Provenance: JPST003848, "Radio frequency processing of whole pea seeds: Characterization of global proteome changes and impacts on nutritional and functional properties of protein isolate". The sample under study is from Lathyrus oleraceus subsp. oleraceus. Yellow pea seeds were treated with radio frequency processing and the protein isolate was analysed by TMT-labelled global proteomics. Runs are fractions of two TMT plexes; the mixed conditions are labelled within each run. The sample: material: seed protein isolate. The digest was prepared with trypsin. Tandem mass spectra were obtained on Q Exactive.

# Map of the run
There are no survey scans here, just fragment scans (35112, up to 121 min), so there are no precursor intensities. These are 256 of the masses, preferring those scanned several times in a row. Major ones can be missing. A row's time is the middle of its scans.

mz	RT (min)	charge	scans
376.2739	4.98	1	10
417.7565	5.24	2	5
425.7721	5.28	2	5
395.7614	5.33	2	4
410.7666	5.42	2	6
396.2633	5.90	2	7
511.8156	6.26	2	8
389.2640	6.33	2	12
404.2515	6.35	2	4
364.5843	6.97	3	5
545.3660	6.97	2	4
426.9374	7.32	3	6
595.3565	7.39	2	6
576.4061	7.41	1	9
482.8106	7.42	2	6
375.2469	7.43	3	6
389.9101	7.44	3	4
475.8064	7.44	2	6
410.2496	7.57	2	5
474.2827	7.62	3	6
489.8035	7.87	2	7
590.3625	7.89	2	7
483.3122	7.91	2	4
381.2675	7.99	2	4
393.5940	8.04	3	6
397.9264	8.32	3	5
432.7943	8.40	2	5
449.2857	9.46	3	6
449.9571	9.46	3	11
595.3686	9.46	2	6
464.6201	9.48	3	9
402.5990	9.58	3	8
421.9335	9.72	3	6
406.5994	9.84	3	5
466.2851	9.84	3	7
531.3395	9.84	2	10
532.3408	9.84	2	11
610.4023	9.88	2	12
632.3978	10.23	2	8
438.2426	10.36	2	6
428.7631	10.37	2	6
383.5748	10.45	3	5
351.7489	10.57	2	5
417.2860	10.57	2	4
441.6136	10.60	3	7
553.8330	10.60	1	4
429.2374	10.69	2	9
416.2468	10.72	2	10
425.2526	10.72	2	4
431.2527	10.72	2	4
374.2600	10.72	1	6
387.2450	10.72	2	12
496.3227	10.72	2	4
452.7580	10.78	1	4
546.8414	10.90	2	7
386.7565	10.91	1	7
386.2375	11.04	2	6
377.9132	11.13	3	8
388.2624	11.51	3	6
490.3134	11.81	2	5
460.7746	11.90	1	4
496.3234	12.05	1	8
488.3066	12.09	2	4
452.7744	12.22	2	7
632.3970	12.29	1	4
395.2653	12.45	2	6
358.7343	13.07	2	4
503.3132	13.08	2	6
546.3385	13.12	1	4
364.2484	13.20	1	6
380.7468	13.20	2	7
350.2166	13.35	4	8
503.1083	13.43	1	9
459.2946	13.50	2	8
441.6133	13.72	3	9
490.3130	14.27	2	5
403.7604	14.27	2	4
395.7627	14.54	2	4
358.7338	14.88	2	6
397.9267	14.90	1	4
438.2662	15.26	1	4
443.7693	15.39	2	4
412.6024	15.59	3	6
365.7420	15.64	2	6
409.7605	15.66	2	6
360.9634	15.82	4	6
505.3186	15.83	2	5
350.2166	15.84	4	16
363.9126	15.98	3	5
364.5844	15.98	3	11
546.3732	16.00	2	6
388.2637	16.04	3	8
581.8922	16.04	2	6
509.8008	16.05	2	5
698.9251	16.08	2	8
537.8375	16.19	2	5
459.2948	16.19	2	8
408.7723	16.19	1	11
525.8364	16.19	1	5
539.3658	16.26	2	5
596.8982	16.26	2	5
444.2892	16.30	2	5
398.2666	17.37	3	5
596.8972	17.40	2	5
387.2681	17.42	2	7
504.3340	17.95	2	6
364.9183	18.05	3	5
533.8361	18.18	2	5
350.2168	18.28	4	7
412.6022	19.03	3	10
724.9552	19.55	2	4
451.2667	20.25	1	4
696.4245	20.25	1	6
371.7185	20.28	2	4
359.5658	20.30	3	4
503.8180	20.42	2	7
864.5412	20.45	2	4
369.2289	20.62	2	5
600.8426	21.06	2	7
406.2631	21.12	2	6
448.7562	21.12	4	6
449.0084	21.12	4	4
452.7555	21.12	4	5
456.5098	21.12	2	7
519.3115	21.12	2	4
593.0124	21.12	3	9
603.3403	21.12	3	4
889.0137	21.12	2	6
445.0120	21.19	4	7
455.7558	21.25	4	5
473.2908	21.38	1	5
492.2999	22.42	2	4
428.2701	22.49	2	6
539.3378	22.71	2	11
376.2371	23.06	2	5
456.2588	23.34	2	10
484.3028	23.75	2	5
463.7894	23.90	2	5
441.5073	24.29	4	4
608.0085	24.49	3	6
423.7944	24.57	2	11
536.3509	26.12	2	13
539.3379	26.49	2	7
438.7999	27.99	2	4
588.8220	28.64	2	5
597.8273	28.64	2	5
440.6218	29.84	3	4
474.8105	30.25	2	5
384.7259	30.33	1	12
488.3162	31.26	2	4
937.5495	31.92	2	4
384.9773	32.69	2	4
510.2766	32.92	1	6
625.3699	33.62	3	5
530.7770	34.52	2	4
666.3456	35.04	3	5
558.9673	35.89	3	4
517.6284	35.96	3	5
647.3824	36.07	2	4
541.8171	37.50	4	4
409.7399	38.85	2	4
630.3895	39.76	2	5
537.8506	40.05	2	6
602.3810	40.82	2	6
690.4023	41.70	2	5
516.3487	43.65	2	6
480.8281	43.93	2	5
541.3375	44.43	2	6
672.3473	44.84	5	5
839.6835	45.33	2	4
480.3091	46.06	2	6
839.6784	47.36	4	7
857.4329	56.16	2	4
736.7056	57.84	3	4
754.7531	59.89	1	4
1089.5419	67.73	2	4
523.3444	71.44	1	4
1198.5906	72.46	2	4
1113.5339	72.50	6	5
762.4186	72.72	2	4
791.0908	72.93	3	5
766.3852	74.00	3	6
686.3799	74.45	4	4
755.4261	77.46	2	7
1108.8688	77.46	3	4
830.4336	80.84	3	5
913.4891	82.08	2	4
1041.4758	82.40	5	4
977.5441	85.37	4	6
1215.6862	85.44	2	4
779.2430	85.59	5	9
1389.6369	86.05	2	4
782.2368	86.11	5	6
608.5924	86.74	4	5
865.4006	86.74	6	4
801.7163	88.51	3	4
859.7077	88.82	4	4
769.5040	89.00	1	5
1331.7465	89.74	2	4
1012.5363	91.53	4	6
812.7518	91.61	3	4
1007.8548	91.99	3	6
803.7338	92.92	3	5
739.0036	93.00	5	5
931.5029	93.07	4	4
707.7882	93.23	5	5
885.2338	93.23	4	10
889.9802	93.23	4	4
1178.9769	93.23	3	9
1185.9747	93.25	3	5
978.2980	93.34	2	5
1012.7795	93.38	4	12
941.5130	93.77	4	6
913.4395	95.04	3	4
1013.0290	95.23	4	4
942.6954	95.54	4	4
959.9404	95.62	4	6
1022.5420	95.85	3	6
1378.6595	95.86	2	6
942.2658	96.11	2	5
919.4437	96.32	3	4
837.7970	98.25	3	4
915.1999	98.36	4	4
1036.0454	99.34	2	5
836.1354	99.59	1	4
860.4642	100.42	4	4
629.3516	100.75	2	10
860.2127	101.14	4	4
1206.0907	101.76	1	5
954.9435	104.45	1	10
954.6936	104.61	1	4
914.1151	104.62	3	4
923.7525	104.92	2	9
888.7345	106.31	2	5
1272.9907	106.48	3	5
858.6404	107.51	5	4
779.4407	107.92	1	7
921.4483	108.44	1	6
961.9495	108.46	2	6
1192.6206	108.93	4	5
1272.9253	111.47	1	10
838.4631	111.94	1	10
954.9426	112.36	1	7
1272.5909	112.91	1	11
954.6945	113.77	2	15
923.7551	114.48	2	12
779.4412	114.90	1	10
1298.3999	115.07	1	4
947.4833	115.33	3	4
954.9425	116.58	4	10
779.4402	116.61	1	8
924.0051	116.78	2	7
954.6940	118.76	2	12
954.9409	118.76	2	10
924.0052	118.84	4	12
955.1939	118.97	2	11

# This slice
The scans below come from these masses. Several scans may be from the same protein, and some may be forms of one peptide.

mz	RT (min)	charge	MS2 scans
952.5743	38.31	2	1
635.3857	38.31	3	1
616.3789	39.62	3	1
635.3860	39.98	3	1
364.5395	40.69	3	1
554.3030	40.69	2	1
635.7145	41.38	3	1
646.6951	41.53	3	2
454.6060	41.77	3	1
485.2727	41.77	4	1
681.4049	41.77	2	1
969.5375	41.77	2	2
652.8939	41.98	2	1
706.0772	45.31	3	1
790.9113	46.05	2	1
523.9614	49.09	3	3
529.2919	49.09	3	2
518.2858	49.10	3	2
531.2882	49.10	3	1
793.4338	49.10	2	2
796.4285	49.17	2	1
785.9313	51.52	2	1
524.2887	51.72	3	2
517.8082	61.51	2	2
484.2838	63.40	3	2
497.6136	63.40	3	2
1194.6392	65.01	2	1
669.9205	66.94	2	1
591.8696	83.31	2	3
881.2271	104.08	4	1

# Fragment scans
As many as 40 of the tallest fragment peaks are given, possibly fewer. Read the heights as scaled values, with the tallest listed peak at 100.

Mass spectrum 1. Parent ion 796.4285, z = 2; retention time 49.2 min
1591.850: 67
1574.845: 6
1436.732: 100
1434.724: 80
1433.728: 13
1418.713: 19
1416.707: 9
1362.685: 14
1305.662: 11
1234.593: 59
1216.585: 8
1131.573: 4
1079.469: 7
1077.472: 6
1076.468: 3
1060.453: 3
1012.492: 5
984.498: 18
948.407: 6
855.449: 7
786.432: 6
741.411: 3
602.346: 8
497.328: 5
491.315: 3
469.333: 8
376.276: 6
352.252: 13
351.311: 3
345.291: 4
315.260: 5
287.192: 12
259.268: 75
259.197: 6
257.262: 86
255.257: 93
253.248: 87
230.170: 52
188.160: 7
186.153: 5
What each peak is:
1591.850: precursor
230.170: tag ion
984.498: a7
287.192: b1
1305.662: y9
469.333: a3
1216.585: b9
376.276: y1
259.197: a1
497.328: b3
1012.492: b7
Top hit: [TMT6plex]-GPIYSNEFGK[TMT6plex], carrying a sodium ion in place of a proton (+21.982 Da) at an undetermined site (30%); else anything else (70%)
From: Vicilin (P13918), if the peptide is right

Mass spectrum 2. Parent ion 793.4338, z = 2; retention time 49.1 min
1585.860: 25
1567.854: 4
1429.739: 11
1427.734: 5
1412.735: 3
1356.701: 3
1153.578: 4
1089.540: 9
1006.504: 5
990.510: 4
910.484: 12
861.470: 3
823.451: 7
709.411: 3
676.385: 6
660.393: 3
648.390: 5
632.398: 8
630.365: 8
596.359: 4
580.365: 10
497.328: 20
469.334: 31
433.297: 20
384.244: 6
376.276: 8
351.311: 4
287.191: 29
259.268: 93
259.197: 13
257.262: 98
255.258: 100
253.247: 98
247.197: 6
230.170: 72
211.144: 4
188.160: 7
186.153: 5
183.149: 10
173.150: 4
What each peak is: none made
Top hit: no reliable match

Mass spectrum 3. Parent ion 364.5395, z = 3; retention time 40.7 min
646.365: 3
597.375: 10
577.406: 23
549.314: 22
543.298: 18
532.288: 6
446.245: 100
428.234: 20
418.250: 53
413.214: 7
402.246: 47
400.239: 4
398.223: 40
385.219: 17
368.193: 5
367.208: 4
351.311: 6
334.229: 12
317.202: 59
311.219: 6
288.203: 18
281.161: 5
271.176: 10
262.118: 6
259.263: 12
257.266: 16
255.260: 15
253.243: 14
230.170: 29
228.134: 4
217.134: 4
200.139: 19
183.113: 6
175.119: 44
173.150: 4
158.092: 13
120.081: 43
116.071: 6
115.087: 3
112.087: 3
What each peak is:
446.245: b2
317.202: b1
418.250: a2
402.246: y3
175.119: y1
120.081: immonium F
230.170: tag ion
549.314: y4
428.234: b2-H2O
200.139: internal NL-CO
288.203: y2
543.298: b3
385.219: y3-NH3
158.092: y1-NH3
271.176: y2-NH3
532.288: y4-NH3
262.118: internal FN
228.134: internal NL
112.087: immonium R-NH3
646.365: y5
Top hit: [TMT6plex]-SEPFNLR (99%)
From: Vicilin (P13918)

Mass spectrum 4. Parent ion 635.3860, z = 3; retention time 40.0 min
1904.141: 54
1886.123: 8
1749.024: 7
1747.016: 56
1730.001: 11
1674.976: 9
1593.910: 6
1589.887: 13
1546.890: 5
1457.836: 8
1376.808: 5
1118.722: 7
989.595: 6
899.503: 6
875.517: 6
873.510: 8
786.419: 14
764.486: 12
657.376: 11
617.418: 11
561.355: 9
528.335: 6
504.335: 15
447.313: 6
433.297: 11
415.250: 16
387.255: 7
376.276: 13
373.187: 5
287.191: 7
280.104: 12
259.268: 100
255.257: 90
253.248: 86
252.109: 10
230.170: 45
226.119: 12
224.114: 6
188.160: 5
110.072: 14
What each peak is:
1904.141: precursor
230.170: tag ion
415.250: b2
786.419: b5
376.276: y1
657.376: b4
561.355: y3
1457.836: b9
287.191: b1
1118.722: y6
387.255: a2
899.503: b6
447.313: y2
528.335: b3
1376.808: y8
Top hit: [TMT6plex]-GQIEELSK[TMT6plex]NAK[TMT6plex] (99%)
From: Vicilin (P13918)

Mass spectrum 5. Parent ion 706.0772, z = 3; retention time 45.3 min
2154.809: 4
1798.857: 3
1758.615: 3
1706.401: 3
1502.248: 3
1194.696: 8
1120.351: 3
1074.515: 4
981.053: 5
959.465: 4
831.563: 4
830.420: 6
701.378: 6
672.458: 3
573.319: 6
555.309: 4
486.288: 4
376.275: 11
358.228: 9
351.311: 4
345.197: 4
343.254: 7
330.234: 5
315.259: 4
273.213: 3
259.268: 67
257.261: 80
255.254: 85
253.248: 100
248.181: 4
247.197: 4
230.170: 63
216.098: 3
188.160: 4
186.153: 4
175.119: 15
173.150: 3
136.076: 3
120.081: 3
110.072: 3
What each peak is:
230.170: tag ion
175.119: y1
358.228: b1
573.319: b3
830.420: b5
701.378: b4
330.234: a1
959.465: b6
486.288: b2
831.563: y5
555.309: b3-H2O
Top hit: [TMT6plex]-QQSQEENVIVK[TMT6plex]LSR (90%)
From: Vicilin (P13918)

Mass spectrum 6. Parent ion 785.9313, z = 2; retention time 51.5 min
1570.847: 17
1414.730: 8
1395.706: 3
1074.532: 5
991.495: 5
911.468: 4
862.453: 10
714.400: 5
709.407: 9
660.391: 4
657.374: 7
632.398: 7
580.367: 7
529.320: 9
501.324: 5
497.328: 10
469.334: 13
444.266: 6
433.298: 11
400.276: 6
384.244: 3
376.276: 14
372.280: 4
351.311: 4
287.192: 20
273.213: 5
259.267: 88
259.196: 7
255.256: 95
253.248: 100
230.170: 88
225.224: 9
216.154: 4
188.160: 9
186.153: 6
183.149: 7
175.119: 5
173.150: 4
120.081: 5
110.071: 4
What each peak is:
230.170: tag ion
287.192: b1
1570.847: precursor
376.276: y1
469.334: a3
433.298: y2
862.453: b6
497.328: b3
709.407: y4
580.367: y3
632.398: a4
259.196: a1
1074.532: y7
120.081: immonium F
991.495: b7
660.391: b4
911.468: y6
384.244: b2
Top hit: [TMT6plex]-GPIYSN[Deamidated]EFGK[TMT6plex] (98%)
From: Vicilin (P13918)

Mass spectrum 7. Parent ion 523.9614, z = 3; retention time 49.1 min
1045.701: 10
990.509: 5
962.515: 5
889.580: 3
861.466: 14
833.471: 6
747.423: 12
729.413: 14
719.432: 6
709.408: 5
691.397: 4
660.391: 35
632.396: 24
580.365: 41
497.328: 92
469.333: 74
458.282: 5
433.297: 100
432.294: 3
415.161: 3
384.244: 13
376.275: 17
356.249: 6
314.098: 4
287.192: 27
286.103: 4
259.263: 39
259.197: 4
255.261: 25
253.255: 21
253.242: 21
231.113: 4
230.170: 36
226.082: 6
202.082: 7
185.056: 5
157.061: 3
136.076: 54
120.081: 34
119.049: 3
Against scan 6, the neutral mass is about 0.99 Da lighter. Shared peaks include that scan's b1, b2, b3, b4, y1, y2, y3 and y4. Shifted by that mass: that scan's b6 to 861.466, b7 to 990.509.
What each peak is:
433.297: y2
497.328: b3
469.333: a3
136.076: immonium Y
580.365: y3
230.170: tag ion
660.391: b4
120.081: immonium F
287.192: b1
632.396: a4
376.275: y1
729.413: b5-H2O
861.466: b6
384.244: b2
747.423: b5
202.082: internal SN
833.471: a6
719.432: a5
356.249: a2
709.408: y4
990.509: b7
962.515: a7
691.397: y4-H2O
259.197: a1
Top hit: [TMT6plex]-GPIYSNEFGK[TMT6plex] (99%)
From: Vicilin (P13918)

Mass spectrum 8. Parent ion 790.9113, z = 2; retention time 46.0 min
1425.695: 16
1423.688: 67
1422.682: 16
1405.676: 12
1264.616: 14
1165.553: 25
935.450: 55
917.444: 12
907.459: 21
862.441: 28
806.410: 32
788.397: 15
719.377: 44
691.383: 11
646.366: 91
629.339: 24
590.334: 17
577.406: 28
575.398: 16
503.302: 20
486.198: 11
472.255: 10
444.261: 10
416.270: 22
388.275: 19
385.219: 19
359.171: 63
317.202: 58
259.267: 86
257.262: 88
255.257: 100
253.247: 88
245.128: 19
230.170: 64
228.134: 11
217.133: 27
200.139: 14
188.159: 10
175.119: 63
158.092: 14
Compared with scan 3, the neutral mass is about 489.21 Da heavier. Shared peaks include that scan's b1, y1 and y5. Shifted by that mass: scan 3's b2 to 935.450 (b7 here).
What each peak is:
646.366: y5
230.170: tag ion
359.171: internal PFN
175.119: y1
317.202: b1
935.450: b7
719.377: b5
806.410: b6
862.441: y7
217.133: internal PF-CO
1165.553: y10
629.339: y5-NH3
416.270: b2
907.459: a7
503.302: b3
388.275: a2
385.219: y3-NH3
245.128: internal PF
590.334: b4
788.397: b6-H2O
158.092: y1-NH3
1264.616: y11
200.139: internal NL-CO
917.444: b7-H2O
691.383: a5
228.134: internal NL
472.255: internal PFNL
Top hit: [TMT6plex]-SVSSESEPFNLR (99%)
From: Vicilin (P13918)

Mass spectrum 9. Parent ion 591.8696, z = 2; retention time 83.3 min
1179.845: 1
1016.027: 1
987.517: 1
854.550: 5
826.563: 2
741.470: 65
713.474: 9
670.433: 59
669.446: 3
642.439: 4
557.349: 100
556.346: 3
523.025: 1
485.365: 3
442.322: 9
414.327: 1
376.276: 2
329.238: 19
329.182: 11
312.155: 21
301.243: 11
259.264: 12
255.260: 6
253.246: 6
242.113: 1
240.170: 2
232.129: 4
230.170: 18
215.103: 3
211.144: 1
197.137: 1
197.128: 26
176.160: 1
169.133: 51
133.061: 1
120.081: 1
What each peak is:
557.349: b3
741.470: b5
670.433: b4
169.133: internal PV-CO
197.128: internal PV
312.155: y3-NH3
329.238: b1
230.170: tag ion
329.182: y3
301.243: a1
713.474: a5
442.322: b2
854.550: b6
232.129: y2
642.439: a4
215.103: y2-NH3
826.563: a6
133.061: y1
414.327: a2
211.144: internal IP
Top hit: [TMT6plex]-VLDLAIPVN (99%)
From: Vicilin (P13918)

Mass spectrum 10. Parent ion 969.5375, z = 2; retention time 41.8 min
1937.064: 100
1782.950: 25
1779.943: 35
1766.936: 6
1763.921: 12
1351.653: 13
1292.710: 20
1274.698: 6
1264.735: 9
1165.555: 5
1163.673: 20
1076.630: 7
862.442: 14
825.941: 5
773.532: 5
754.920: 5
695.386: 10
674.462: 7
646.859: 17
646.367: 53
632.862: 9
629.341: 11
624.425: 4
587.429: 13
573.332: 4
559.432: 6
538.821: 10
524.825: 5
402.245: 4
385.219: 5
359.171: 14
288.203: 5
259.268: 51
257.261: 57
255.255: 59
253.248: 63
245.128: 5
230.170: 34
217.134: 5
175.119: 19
Compared with scan 8, this peptide measures about 357.25 Da heavier. The peaks in common include scan 8's y1, y5, y7 and y10. Moved by the same mass: scan 8's b1 to 674.462 (b2 here), b2 to 773.532 (b3 here), b5 to 1076.630 (b6 here), b6 to 1163.673 (b7 here), b7 to 1292.710 (b8 here).
What each peak is:
646.367: y5
230.170: tag ion
1163.673: b7
1292.710: b8
175.119: y1
646.859: b8++
862.442: y7
359.171: internal PFN
587.429: b1
1351.653: y12
629.341: y5-NH3
695.386: b9++
538.821: b6++
674.462: b2
1076.630: b6
559.432: a1
1274.698: b8-H2O
288.203: y2
825.941: b11++
385.219: y3-NH3
773.532: b3
1165.555: y10
573.332: b7-H2O++
402.245: y3
Top hit: [TMT6plex]-K[TMT6plex]SVSSESEPFNLR (99%)
From: Vicilin (P13918)

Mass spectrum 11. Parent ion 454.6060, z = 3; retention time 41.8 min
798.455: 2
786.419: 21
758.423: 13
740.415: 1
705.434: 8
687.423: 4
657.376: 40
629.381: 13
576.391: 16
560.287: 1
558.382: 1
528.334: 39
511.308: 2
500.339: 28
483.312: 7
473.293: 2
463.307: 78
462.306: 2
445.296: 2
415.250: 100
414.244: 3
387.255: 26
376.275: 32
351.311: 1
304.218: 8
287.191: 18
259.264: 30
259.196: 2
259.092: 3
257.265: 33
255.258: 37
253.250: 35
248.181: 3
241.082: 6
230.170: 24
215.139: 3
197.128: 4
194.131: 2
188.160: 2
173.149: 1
Relative to scan 4, the neutral mass is about 542.34 Da lighter. The peaks in common include that scan's b1, b2, b3, b4, b5 and y1. Moved by the same mass: that scan's y6 to 576.391 (y3 here).
What each peak is:
415.250: b2
463.307: y2
657.376: b4
528.334: b3
376.275: y1
500.339: a3
387.255: a2
230.170: tag ion
786.419: b5
287.191: b1
576.391: y3
629.381: a4
758.423: a5
705.434: y4
241.082: internal EE-H2O
687.423: y4-H2O
259.092: internal EE
511.308: b3-NH3
445.296: y2-H2O
259.196: a1
558.382: y3-H2O
Top hit: [TMT6plex]-GQIEELSK[TMT6plex] (99%)
From: Vicilin (P13918)

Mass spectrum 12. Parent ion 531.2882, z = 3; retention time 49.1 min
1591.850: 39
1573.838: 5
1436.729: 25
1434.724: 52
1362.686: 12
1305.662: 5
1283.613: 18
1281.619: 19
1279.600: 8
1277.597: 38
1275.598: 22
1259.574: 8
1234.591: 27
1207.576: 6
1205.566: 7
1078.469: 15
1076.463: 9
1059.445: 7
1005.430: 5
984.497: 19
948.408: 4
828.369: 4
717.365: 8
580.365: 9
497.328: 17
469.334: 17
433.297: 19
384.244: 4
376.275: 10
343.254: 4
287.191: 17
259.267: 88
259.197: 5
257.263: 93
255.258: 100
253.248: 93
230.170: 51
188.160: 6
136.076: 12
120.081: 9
What each peak is:
230.170: tag ion
1591.850: precursor
433.297: y2
497.328: b3
469.334: a3
287.191: b1
136.076: immonium Y
376.275: y1
580.365: y3
120.081: immonium F
1305.662: y9
259.197: a1
384.244: b2
Top hit: [TMT6plex]-GPIYSNEFGK[TMT6plex] with a sodium ion in place of a proton (+21.982 Da) (unlocalised) (40%); else anything else (60%)
From: Vicilin (P13918), if the peptide is right

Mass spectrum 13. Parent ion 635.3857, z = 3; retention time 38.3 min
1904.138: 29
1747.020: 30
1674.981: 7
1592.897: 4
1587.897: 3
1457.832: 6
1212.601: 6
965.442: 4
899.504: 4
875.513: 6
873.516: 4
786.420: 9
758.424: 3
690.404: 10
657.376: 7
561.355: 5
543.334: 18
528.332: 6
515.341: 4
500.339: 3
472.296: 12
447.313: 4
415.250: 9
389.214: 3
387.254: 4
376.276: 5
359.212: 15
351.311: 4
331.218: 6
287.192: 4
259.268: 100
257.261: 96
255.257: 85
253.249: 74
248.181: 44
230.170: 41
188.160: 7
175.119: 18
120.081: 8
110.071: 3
The same precursor as scan 4, but 2 min earlier. Shared peaks include that scan's b3, b4, b5, b6, b9, y1, y2 and y3.
What each peak is:
230.170: tag ion
1904.138: precursor
415.250: b2
786.420: b5
657.376: b4
1457.832: b9
528.332: b3
376.276: y1
561.355: y3
387.254: a2
899.504: b6
287.192: b1
447.313: y2
500.339: a3
758.424: a5
Top hit: [TMT6plex]-GQIEELSK[TMT6plex]NAK[TMT6plex] (90%)
From: Vicilin (P13918)

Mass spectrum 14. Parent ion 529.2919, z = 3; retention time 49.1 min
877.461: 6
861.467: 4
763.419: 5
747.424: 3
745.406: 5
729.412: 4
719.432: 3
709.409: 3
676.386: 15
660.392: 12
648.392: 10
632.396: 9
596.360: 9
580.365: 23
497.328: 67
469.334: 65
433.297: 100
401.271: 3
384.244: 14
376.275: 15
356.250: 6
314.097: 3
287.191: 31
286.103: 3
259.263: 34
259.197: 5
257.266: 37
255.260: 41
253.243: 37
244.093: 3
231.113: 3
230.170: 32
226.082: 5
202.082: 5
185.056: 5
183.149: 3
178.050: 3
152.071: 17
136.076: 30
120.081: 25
What each peak is: none made
Top hit: no confident match

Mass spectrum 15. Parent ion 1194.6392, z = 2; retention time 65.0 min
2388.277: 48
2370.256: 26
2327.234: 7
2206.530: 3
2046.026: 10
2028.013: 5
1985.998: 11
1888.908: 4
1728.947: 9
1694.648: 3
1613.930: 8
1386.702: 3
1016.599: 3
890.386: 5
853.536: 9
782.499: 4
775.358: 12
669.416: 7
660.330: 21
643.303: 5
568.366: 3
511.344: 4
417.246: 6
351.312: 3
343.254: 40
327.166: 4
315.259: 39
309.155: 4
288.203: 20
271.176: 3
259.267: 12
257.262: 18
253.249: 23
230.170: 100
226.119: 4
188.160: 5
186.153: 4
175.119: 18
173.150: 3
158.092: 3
What each peak is:
230.170: tag ion
2388.277: precursor
343.254: b1
315.259: a1
660.330: y5
288.203: y2
175.119: y1
775.358: y6
2046.026: y18
853.536: b7
1728.947: b14
1613.930: b13
669.416: b5
417.246: y3
643.303: y5-NH3
2028.013: y18-H2O
890.386: y7
782.499: b6
327.166: internal PAGT
511.344: b3
226.119: internal PAG
1016.599: b8
158.092: y1-NH3
271.176: y2-NH3
568.366: b4
Top hit: [TMT6plex]-LPAGTIAYLVNRDDNEELR (99%)
From: Vicilin (P13918)

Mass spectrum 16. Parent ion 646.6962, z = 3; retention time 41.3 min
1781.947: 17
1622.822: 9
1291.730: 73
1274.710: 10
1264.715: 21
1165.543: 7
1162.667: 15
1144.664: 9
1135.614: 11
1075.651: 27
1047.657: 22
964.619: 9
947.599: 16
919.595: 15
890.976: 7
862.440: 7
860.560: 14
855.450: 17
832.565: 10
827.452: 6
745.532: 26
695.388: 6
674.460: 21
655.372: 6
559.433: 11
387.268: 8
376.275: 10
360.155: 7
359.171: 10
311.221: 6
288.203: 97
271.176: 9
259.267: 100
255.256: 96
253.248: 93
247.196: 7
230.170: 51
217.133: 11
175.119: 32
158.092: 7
The same neutral mass as scan 10, at another charge and at about the same time. Shared peaks include scan 10's b2, b9++, y1, y2, y7 and y10.
What each peak is:
288.203: y2
230.170: tag ion
175.119: y1
745.532: a3
674.460: b2
947.599: b5
919.595: a5
860.560: b4
559.433: a1
832.565: a4
359.171: internal PFN
1274.710: b8-H2O
271.176: y2-NH3
387.268: b3++
158.092: y1-NH3
862.440: y7
1165.543: y10
695.388: b9++
Top hit: [TMT6plex]-K[TMT6plex]SVSSESEPFNLR (99%)
From: Vicilin (P13918)

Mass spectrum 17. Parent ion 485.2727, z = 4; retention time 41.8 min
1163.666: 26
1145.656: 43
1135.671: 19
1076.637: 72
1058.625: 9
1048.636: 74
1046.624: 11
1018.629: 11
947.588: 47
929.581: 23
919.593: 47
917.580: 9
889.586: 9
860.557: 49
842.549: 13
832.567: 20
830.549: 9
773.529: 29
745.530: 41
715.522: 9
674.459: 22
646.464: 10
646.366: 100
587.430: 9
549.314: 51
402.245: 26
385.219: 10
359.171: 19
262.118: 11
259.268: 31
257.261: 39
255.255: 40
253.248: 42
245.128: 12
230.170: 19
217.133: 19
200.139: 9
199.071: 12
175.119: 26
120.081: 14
The same neutral mass as scan 10, at another charge and at about the same time. The peaks in common include scan 10's b1, b2, b3, b6, b7, y1, y3 and y5.
What each peak is:
646.366: y5
1048.636: a6
1076.637: b6
549.314: y4
860.557: b4
919.593: a5
947.588: b5
1145.656: b7-H2O
745.530: a3
773.529: b3
1163.666: b7
175.119: y1
402.245: y3
929.581: b5-H2O
674.459: b2
832.567: a4
1135.671: a7
217.133: internal PF-CO
359.171: internal PFN
230.170: tag ion
120.081: immonium F
842.549: b4-H2O
245.128: internal PF
262.118: internal FN
646.464: a2
385.219: y3-NH3
587.430: b1
1058.625: b6-H2O
Top hit: [TMT6plex]-K[TMT6plex]SVSSESEPFNLR (99%)
From: Vicilin (P13918)

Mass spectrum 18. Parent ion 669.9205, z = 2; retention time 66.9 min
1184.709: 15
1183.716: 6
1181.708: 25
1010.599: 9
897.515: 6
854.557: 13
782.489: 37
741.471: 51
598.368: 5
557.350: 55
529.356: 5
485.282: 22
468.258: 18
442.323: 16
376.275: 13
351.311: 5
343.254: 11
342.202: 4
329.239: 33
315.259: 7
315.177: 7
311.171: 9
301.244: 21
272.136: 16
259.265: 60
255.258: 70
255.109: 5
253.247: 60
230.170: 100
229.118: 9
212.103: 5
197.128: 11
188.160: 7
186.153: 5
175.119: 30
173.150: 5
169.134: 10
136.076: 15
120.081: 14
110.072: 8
Relative to scan 9, this peptide measures about 156.10 Da heavier. The peaks in common include scan 9's b1, b2, b3, b5 and b6. Moved by the same mass: that scan's y3 to 485.282 (y4 here).
What each peak is:
230.170: tag ion
557.350: b3
741.471: b5
782.489: y7
329.239: b1
175.119: y1
485.282: y4
301.244: a1
468.258: y4-NH3
442.323: b2
272.136: y2-NH3
854.557: b6
197.128: internal PV
169.134: internal PV-CO
1010.599: y9
229.118: internal LD
311.171: internal PVN
897.515: y8
529.356: a3
598.368: y5
342.202: internal LDL
Top hit: [TMT6plex]-VLDLAIPVNR (99%)
From: Vicilin (P13918)

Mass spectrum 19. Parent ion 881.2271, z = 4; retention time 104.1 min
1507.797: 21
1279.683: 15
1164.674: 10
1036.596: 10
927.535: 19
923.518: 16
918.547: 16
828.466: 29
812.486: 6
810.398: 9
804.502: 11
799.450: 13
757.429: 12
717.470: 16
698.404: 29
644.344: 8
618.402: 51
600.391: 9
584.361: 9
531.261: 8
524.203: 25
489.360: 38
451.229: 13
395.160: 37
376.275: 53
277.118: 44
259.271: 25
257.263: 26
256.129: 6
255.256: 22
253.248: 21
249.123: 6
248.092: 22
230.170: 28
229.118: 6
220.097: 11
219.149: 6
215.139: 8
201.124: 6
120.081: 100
What each peak is:
120.081: immonium F
376.275: y1
618.402: y3
489.360: y2
230.170: tag ion
717.470: y4
918.547: y6
1279.683: y19++
804.502: y5
1164.674: y8
600.391: y3-H2O
Top hit: [TMT6plex]-FFEITPEK[Succinyl]NPQLQDLDIFVNSVEIK[TMT6plex] (40%); else anything else (60%)
From: Vicilin (P13918), if the peptide is right

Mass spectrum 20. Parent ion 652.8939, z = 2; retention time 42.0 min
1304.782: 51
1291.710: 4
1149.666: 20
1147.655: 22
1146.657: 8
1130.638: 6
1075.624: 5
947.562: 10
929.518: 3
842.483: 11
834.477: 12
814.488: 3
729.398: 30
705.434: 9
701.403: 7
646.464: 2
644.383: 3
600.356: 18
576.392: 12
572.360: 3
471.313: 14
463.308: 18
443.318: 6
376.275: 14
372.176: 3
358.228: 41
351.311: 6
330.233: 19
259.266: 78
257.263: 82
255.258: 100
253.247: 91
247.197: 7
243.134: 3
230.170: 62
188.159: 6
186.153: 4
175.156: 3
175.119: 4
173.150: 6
What each peak is:
230.170: tag ion
1304.782: precursor
358.228: b1
729.398: b4
330.233: a1
600.356: b3
463.308: y2
376.275: y1
471.313: b2
576.392: y3
834.477: y5
842.483: b5
947.562: y6
705.434: y4
701.403: a4
443.318: a2
814.488: a5
929.518: b6
372.176: internal LEE
572.360: a3
644.383: precursor-NH3++
Top hit: [TMT6plex]-QLEELSK[TMT6plex] (50%); else [TMT6plex]-QIEELSK[TMT6plex] (50%)
Mass alone cannot separate the I and L versions.
From: Vicilin (P13918)

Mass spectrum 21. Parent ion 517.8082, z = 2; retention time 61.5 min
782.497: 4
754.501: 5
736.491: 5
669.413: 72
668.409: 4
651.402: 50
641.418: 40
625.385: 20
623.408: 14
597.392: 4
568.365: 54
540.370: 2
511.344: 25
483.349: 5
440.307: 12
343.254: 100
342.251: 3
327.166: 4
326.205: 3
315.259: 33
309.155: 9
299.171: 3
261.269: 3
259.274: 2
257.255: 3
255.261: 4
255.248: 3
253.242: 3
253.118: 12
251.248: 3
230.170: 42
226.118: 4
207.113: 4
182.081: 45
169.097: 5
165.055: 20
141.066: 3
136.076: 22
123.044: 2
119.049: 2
Against scan 15, this peptide measures about 1353.66 Da lighter. Recurring here: scan 15's b1, b3, b4, b5 and b6.
What each peak is:
343.254: b1
669.413: b5
568.365: b4
651.402: b5-H2O
182.081: y1
230.170: tag ion
641.418: a5
315.259: a1
511.344: b3
136.076: immonium Y
440.307: b2
253.118: y2
483.349: a3
169.097: internal PA
754.501: a6
327.166: internal PAGT
226.118: internal PAG
782.497: b6
540.370: a4
Top hit: [TMT6plex]-LPAGTIAY (99%)
From: Vicilin (P13918)

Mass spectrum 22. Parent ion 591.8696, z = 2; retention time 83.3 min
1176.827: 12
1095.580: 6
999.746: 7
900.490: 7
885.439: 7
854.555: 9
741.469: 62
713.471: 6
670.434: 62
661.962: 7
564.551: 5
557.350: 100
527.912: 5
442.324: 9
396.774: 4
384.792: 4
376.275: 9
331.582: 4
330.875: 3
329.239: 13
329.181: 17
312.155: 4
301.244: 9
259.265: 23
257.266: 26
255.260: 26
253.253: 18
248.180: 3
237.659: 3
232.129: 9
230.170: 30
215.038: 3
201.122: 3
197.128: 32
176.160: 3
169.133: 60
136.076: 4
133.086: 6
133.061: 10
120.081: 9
Same precursor as scan 9 and at about the same time. Recurring here: that scan's b2, b3, b4, b5, b6, y1, y2 and y3.
What each peak is:
557.350: b3
741.469: b5
670.434: b4
169.133: internal PV-CO
197.128: internal PV
230.170: tag ion
329.181: y3
329.239: b1
133.061: y1
854.555: b6
442.324: b2
301.244: a1
232.129: y2
713.471: a5
312.155: y3-NH3
Top hit: [TMT6plex]-VLDLAIPVN (99%)
From: Vicilin (P13918)

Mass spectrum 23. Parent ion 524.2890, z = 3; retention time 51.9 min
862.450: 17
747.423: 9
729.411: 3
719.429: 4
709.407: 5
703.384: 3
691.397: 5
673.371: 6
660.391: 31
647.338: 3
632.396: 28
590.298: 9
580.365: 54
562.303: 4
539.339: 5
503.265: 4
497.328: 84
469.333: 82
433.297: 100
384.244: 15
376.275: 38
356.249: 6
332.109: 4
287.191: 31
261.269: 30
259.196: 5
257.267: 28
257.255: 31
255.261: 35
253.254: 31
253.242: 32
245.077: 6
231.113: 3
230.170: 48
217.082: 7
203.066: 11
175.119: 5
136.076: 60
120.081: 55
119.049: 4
The same neutral mass as scan 6, at another charge and at about the same time. The peaks in common include that scan's b2, b3, b4, b6, y1, y2, y3 and y4.
What each peak is:
433.297: y2
497.328: b3
469.333: a3
136.076: immonium Y
120.081: immonium F
580.365: y3
230.170: tag ion
376.275: y1
287.191: b1
660.391: b4
632.396: a4
862.450: b6
384.244: b2
203.066: internal SN[Deamidated]
747.423: b5
217.082: internal N[Deamidated]E-CO
245.077: internal N[Deamidated]E
356.249: a2
709.407: y4
691.397: y4-H2O
259.196: a1
719.429: a5
332.109: internal SN[Deamidated]E
729.411: b5-H2O
Top hit: [TMT6plex]-GPIYSN[Deamidated]EFGK[TMT6plex] (99%)
From: Vicilin (P13918)

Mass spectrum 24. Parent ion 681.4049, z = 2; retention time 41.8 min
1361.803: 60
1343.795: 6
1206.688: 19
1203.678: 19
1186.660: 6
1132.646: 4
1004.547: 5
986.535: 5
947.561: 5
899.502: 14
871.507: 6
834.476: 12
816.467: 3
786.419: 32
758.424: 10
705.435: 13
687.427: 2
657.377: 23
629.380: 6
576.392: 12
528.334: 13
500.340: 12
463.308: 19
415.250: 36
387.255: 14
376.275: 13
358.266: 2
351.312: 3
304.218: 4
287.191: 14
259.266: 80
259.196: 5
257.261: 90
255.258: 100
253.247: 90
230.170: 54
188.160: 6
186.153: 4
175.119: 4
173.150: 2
Same neutral mass as scan 11, in a different charge state and at about the same time. The peaks in common include that scan's b2, b3, b4, b5, y1, y2, y3 and y4.
What each peak is:
1361.803: precursor
230.170: tag ion
415.250: b2
786.419: b5
657.377: b4
463.308: y2
387.255: a2
287.191: b1
899.502: b6
705.435: y4
528.334: b3
376.275: y1
500.340: a3
834.476: y5
576.392: y3
758.424: a5
629.380: a4
871.507: a6
986.535: b7
259.196: a1
947.561: y6
816.467: y5-H2O
687.427: y4-H2O
358.266: y1-H2O
Top hit: [TMT6plex]-GQIEELSK[TMT6plex] (99%)
From: Vicilin (P13918)

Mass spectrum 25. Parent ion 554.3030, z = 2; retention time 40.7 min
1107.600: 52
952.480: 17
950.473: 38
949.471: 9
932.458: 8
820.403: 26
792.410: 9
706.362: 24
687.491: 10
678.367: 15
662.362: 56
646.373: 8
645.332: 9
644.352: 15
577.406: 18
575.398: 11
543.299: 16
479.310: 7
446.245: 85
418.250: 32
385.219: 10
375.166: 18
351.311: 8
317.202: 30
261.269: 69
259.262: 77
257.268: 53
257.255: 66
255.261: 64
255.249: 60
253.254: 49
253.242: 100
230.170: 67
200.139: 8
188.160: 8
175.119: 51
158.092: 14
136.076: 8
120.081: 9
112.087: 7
Against scan 3, this peptide measures about 15.99 Da heavier. Recurring here: that scan's b1, b2 and y1. Shifted by that mass: scan 3's y5 to 662.362.
What each peak is:
446.245: b2
230.170: tag ion
662.362: y5
1107.600: precursor
175.119: y1
418.250: a2
317.202: b1
820.403: b5
706.362: b4
375.166: internal P[Oxidation]FN
678.367: a4
158.092: y1-NH3
385.219: y3-NH3
645.332: y5-NH3
120.081: immonium F
792.410: a5
112.087: immonium R-NH3
Top hit: [TMT6plex]-SEP[Oxidation]FNLR (60%); else anything else (40%)
From: Vicilin (P13918), if the peptide is right

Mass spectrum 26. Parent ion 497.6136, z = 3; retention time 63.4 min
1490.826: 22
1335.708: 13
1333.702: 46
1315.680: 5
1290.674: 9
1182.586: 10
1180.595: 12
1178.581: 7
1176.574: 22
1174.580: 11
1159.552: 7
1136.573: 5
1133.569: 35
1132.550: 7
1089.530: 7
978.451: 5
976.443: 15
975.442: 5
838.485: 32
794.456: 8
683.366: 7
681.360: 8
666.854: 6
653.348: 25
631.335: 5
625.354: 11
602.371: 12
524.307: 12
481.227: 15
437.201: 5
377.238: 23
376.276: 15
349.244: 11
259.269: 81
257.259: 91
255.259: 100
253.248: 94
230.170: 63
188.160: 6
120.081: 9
What each peak is:
230.170: tag ion
838.485: y5
653.348: b3
377.238: b1
1490.826: precursor
376.276: y1
524.307: b2
349.244: a1
625.354: a3
120.081: immonium F
Top hit: [TMT6plex]-FFELTPEK[TMT6plex] plus a sodium ion in place of a proton (+21.982 Da), site not determined (45%); else [TMT6plex]-FFEITPEK[TMT6plex] with a sodium ion in place of a proton (+21.982 Da); the site is not settled (45%)
Mass alone cannot separate the I and L versions.
From: Vicilin (P13918)

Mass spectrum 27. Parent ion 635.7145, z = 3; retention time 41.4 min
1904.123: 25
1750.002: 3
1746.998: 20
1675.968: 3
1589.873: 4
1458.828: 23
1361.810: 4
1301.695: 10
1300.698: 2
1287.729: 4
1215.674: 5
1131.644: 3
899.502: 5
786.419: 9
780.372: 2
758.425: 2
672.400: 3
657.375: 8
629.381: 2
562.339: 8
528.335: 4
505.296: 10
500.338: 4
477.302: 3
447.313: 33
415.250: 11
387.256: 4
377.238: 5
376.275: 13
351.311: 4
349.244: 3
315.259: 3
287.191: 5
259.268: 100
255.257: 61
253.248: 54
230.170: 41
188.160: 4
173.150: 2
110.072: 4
Against scan 4, the neutral mass is about 0.99 Da heavier. The peaks in common include scan 4's b1, b2, b3, b4, b5, b6, y1 and y2. Moved by the same mass: that scan's b9 to 1458.828, y3 to 562.339.
What each peak is:
230.170: tag ion
447.313: y2
1458.828: b9
376.275: y1
415.250: b2
786.419: b5
562.339: y3
657.375: b4
899.502: b6
287.191: b1
387.256: a2
528.335: b3
500.338: a3
672.400: b8++
629.381: a4
758.425: a5
Top hit: [TMT6plex]-GQIEELSK[TMT6plex]N[Deamidated]AK[TMT6plex] (99%)
From: Vicilin (P13918)

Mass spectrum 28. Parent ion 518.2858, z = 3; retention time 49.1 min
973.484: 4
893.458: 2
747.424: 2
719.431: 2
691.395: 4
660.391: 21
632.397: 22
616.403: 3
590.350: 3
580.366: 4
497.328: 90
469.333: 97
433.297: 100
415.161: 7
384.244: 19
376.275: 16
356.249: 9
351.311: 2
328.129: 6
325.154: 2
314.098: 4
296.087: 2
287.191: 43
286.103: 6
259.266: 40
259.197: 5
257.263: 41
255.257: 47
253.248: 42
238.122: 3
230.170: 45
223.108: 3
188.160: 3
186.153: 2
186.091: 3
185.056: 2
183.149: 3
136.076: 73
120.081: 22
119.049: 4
Against scan 7, this peptide measures about 17.03 Da lighter. Recurring here: that scan's b1, b2, b3, b4, b5, y1, y2 and y3. Shifted by that mass: that scan's b7 to 973.484.
What each peak is:
433.297: y2
469.333: a3
497.328: b3
136.076: immonium Y
230.170: tag ion
287.191: b1
632.397: a4
120.081: immonium F
660.391: b4
384.244: b2
376.275: y1
356.249: a2
259.197: a1
580.366: y3
314.098: internal SN[Ammonia-loss]E
973.484: b7
691.395: y4-H2O
185.056: internal SN[Ammonia-loss]
747.424: b5
893.458: y6
296.087: internal SN[Ammonia-loss]E-H2O
719.431: a5
Top hit: [TMT6plex]-GPIYSN[Ammonia-loss]EFGK[TMT6plex] (75%); else anything else (25%)
From: Vicilin (P13918), if the peptide is right

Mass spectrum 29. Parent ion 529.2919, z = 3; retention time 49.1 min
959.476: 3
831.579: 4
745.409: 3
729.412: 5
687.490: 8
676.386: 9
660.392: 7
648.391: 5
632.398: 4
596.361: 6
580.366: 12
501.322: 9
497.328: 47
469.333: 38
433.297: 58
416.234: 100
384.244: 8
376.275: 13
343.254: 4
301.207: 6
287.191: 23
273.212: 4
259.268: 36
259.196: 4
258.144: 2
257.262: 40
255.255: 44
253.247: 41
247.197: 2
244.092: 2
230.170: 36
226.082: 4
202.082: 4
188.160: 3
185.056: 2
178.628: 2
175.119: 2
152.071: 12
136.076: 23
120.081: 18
What each peak is: none made
Top hit: unassigned

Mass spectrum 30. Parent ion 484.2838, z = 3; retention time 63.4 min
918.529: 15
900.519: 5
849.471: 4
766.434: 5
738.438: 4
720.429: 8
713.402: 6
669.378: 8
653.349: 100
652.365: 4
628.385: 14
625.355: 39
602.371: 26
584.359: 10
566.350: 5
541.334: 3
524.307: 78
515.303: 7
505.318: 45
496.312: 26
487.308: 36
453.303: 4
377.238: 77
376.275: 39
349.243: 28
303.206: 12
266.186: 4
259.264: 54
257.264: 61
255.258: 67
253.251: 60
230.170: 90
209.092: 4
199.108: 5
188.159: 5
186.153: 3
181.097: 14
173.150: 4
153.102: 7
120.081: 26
What each peak is:
653.349: b3
230.170: tag ion
524.307: b2
377.238: b1
505.318: y2
376.275: y1
625.355: a3
487.308: y2-H2O
349.243: a1
496.312: a2
602.371: y3
120.081: immonium F
181.097: internal T[Dehydrated]P
584.359: y3-H2O
153.102: internal T[Dehydrated]P-CO
766.434: b4
738.438: a4
849.471: b5
Top hit: [TMT6plex]-FFELT[Dehydrated]PEK[TMT6plex] (45%); else [TMT6plex]-FFEIT[Dehydrated]PEK[TMT6plex] (45%)
Mass alone cannot separate the I and L versions.
From: Vicilin (P13918)

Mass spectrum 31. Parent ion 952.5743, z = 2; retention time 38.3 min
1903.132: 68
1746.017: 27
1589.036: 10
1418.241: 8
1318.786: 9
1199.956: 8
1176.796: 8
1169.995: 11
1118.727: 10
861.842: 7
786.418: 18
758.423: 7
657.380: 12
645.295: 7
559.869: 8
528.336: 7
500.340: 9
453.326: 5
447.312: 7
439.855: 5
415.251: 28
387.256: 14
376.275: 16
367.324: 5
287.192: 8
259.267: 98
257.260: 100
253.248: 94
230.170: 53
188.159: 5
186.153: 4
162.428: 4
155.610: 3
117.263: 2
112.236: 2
The same neutral mass as scan 13, in a different charge state and at about the same time. Recurring here: that scan's b1, b2, b3, b4, b5, y1 and y2.
What each peak is:
230.170: tag ion
415.251: b2
786.418: b5
376.275: y1
387.256: a2
657.380: b4
1118.727: y6
500.340: a3
287.192: b1
559.869: y6++
447.312: y2
758.423: a5
528.336: b3
Top hit: [TMT6plex]-GQIEELSK[TMT6plex]NAK[TMT6plex] (99%)
From: Vicilin (P13918)

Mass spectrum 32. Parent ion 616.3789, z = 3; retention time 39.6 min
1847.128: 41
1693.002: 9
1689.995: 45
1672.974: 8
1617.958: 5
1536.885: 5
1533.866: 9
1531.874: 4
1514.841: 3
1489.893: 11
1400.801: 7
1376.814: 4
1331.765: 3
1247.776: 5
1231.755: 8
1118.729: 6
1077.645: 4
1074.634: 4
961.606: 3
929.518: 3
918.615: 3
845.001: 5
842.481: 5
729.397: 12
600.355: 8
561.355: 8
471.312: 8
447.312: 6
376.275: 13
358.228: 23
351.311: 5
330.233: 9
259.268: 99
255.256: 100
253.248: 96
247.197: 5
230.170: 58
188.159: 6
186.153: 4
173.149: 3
What each peak is:
230.170: tag ion
1847.128: precursor
358.228: b1
376.275: y1
729.397: b4
1489.893: y9
330.233: a1
561.355: y3
600.355: b3
471.312: b2
1400.801: b8
1118.729: y6
447.312: y2
842.481: b5
1247.776: y7
1376.814: y8
929.518: b6
918.615: y4
Top hit: [TMT6plex]-QLEELSK[TMT6plex]NAK[TMT6plex] (50%); else [TMT6plex]-QIEELSK[TMT6plex]NAK[TMT6plex] (50%)
Mass alone cannot separate the I and L versions.
From: Vicilin (P13918)

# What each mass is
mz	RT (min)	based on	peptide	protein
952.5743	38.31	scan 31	[TMT6plex]-GQIEELSK[TMT6plex]NAK[TMT6plex]	Vicilin (P13918)
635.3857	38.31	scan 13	[TMT6plex]-GQIEELSK[TMT6plex]NAK[TMT6plex]	Vicilin (P13918)
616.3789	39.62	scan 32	[TMT6plex]-QLEELSK[TMT6plex]NAK[TMT6plex] (I or L uncertain)	Vicilin (P13918)
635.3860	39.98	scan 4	[TMT6plex]-GQIEELSK[TMT6plex]NAK[TMT6plex]	Vicilin (P13918)
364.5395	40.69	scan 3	[TMT6plex]-SEPFNLR	Vicilin (P13918)
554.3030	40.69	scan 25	[TMT6plex]-SEP[Oxidation]FNLR (uncertain)	Vicilin (P13918), if the peptide is right
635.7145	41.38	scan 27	[TMT6plex]-GQIEELSK[TMT6plex]N[Deamidated]AK[TMT6plex]	Vicilin (P13918)
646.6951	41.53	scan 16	[TMT6plex]-K[TMT6plex]SVSSESEPFNLR	Vicilin (P13918)
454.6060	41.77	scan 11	[TMT6plex]-GQIEELSK[TMT6plex]	Vicilin (P13918)
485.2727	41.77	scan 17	[TMT6plex]-K[TMT6plex]SVSSESEPFNLR	Vicilin (P13918)
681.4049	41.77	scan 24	[TMT6plex]-GQIEELSK[TMT6plex]	Vicilin (P13918)
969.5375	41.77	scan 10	[TMT6plex]-K[TMT6plex]SVSSESEPFNLR	Vicilin (P13918)
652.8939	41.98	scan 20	[TMT6plex]-QLEELSK[TMT6plex] (I or L uncertain)	Vicilin (P13918)
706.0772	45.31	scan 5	[TMT6plex]-QQSQEENVIVK[TMT6plex]LSR	Vicilin (P13918)
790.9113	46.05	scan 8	[TMT6plex]-SVSSESEPFNLR	Vicilin (P13918)
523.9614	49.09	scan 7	[TMT6plex]-GPIYSNEFGK[TMT6plex]	Vicilin (P13918)
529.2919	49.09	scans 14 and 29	unknown	-
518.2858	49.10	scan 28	[TMT6plex]-GPIYSN[Ammonia-loss]EFGK[TMT6plex] (uncertain)	Vicilin (P13918), if the peptide is right
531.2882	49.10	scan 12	[TMT6plex]-GPIYSNEFGK[TMT6plex] and a sodium ion in place of a proton (+21.982 Da), position not fixed by the fragments (only a guess)	Vicilin (P13918), if the peptide is right
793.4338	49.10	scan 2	unknown	-
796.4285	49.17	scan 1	[TMT6plex]-GPIYSNEFGK[TMT6plex] with a sodium ion in place of a proton (+21.982 Da); the site is not settled (only a guess)	Vicilin (P13918), if the peptide is right
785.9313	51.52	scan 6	[TMT6plex]-GPIYSN[Deamidated]EFGK[TMT6plex]	Vicilin (P13918)
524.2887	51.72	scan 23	[TMT6plex]-GPIYSN[Deamidated]EFGK[TMT6plex]	Vicilin (P13918)
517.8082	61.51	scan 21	[TMT6plex]-LPAGTIAY	Vicilin (P13918)
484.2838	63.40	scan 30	[TMT6plex]-FFELT[Dehydrated]PEK[TMT6plex] (I or L uncertain)	Vicilin (P13918)
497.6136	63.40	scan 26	[TMT6plex]-FFELTPEK[TMT6plex], carrying a sodium ion in place of a proton (+21.982 Da) at an undetermined site (I or L uncertain)	Vicilin (P13918)
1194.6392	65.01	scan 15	[TMT6plex]-LPAGTIAYLVNRDDNEELR	Vicilin (P13918)
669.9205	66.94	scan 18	[TMT6plex]-VLDLAIPVNR	Vicilin (P13918)
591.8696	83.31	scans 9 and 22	[TMT6plex]-VLDLAIPVN	Vicilin (P13918)
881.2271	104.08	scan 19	[TMT6plex]-FFEITPEK[Succinyl]NPQLQDLDIFVNSVEIK[TMT6plex] (only a guess)	Vicilin (P13918), if the peptide is right

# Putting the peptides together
- Scans 3, 4, 5, 6, 7, 8, 9, 10, 11, 13, 15, 16, 17, 18, 20, 21, 22, 23, 24, 26, 27, 30, 31 and 32: 14 peptides of Vicilin (P13918). These scans cover residues 127-155, 216-240, 245-257 and 260-277 of its 459 residues. Scans 1, 12, 19, 25 and 28 may belong here too.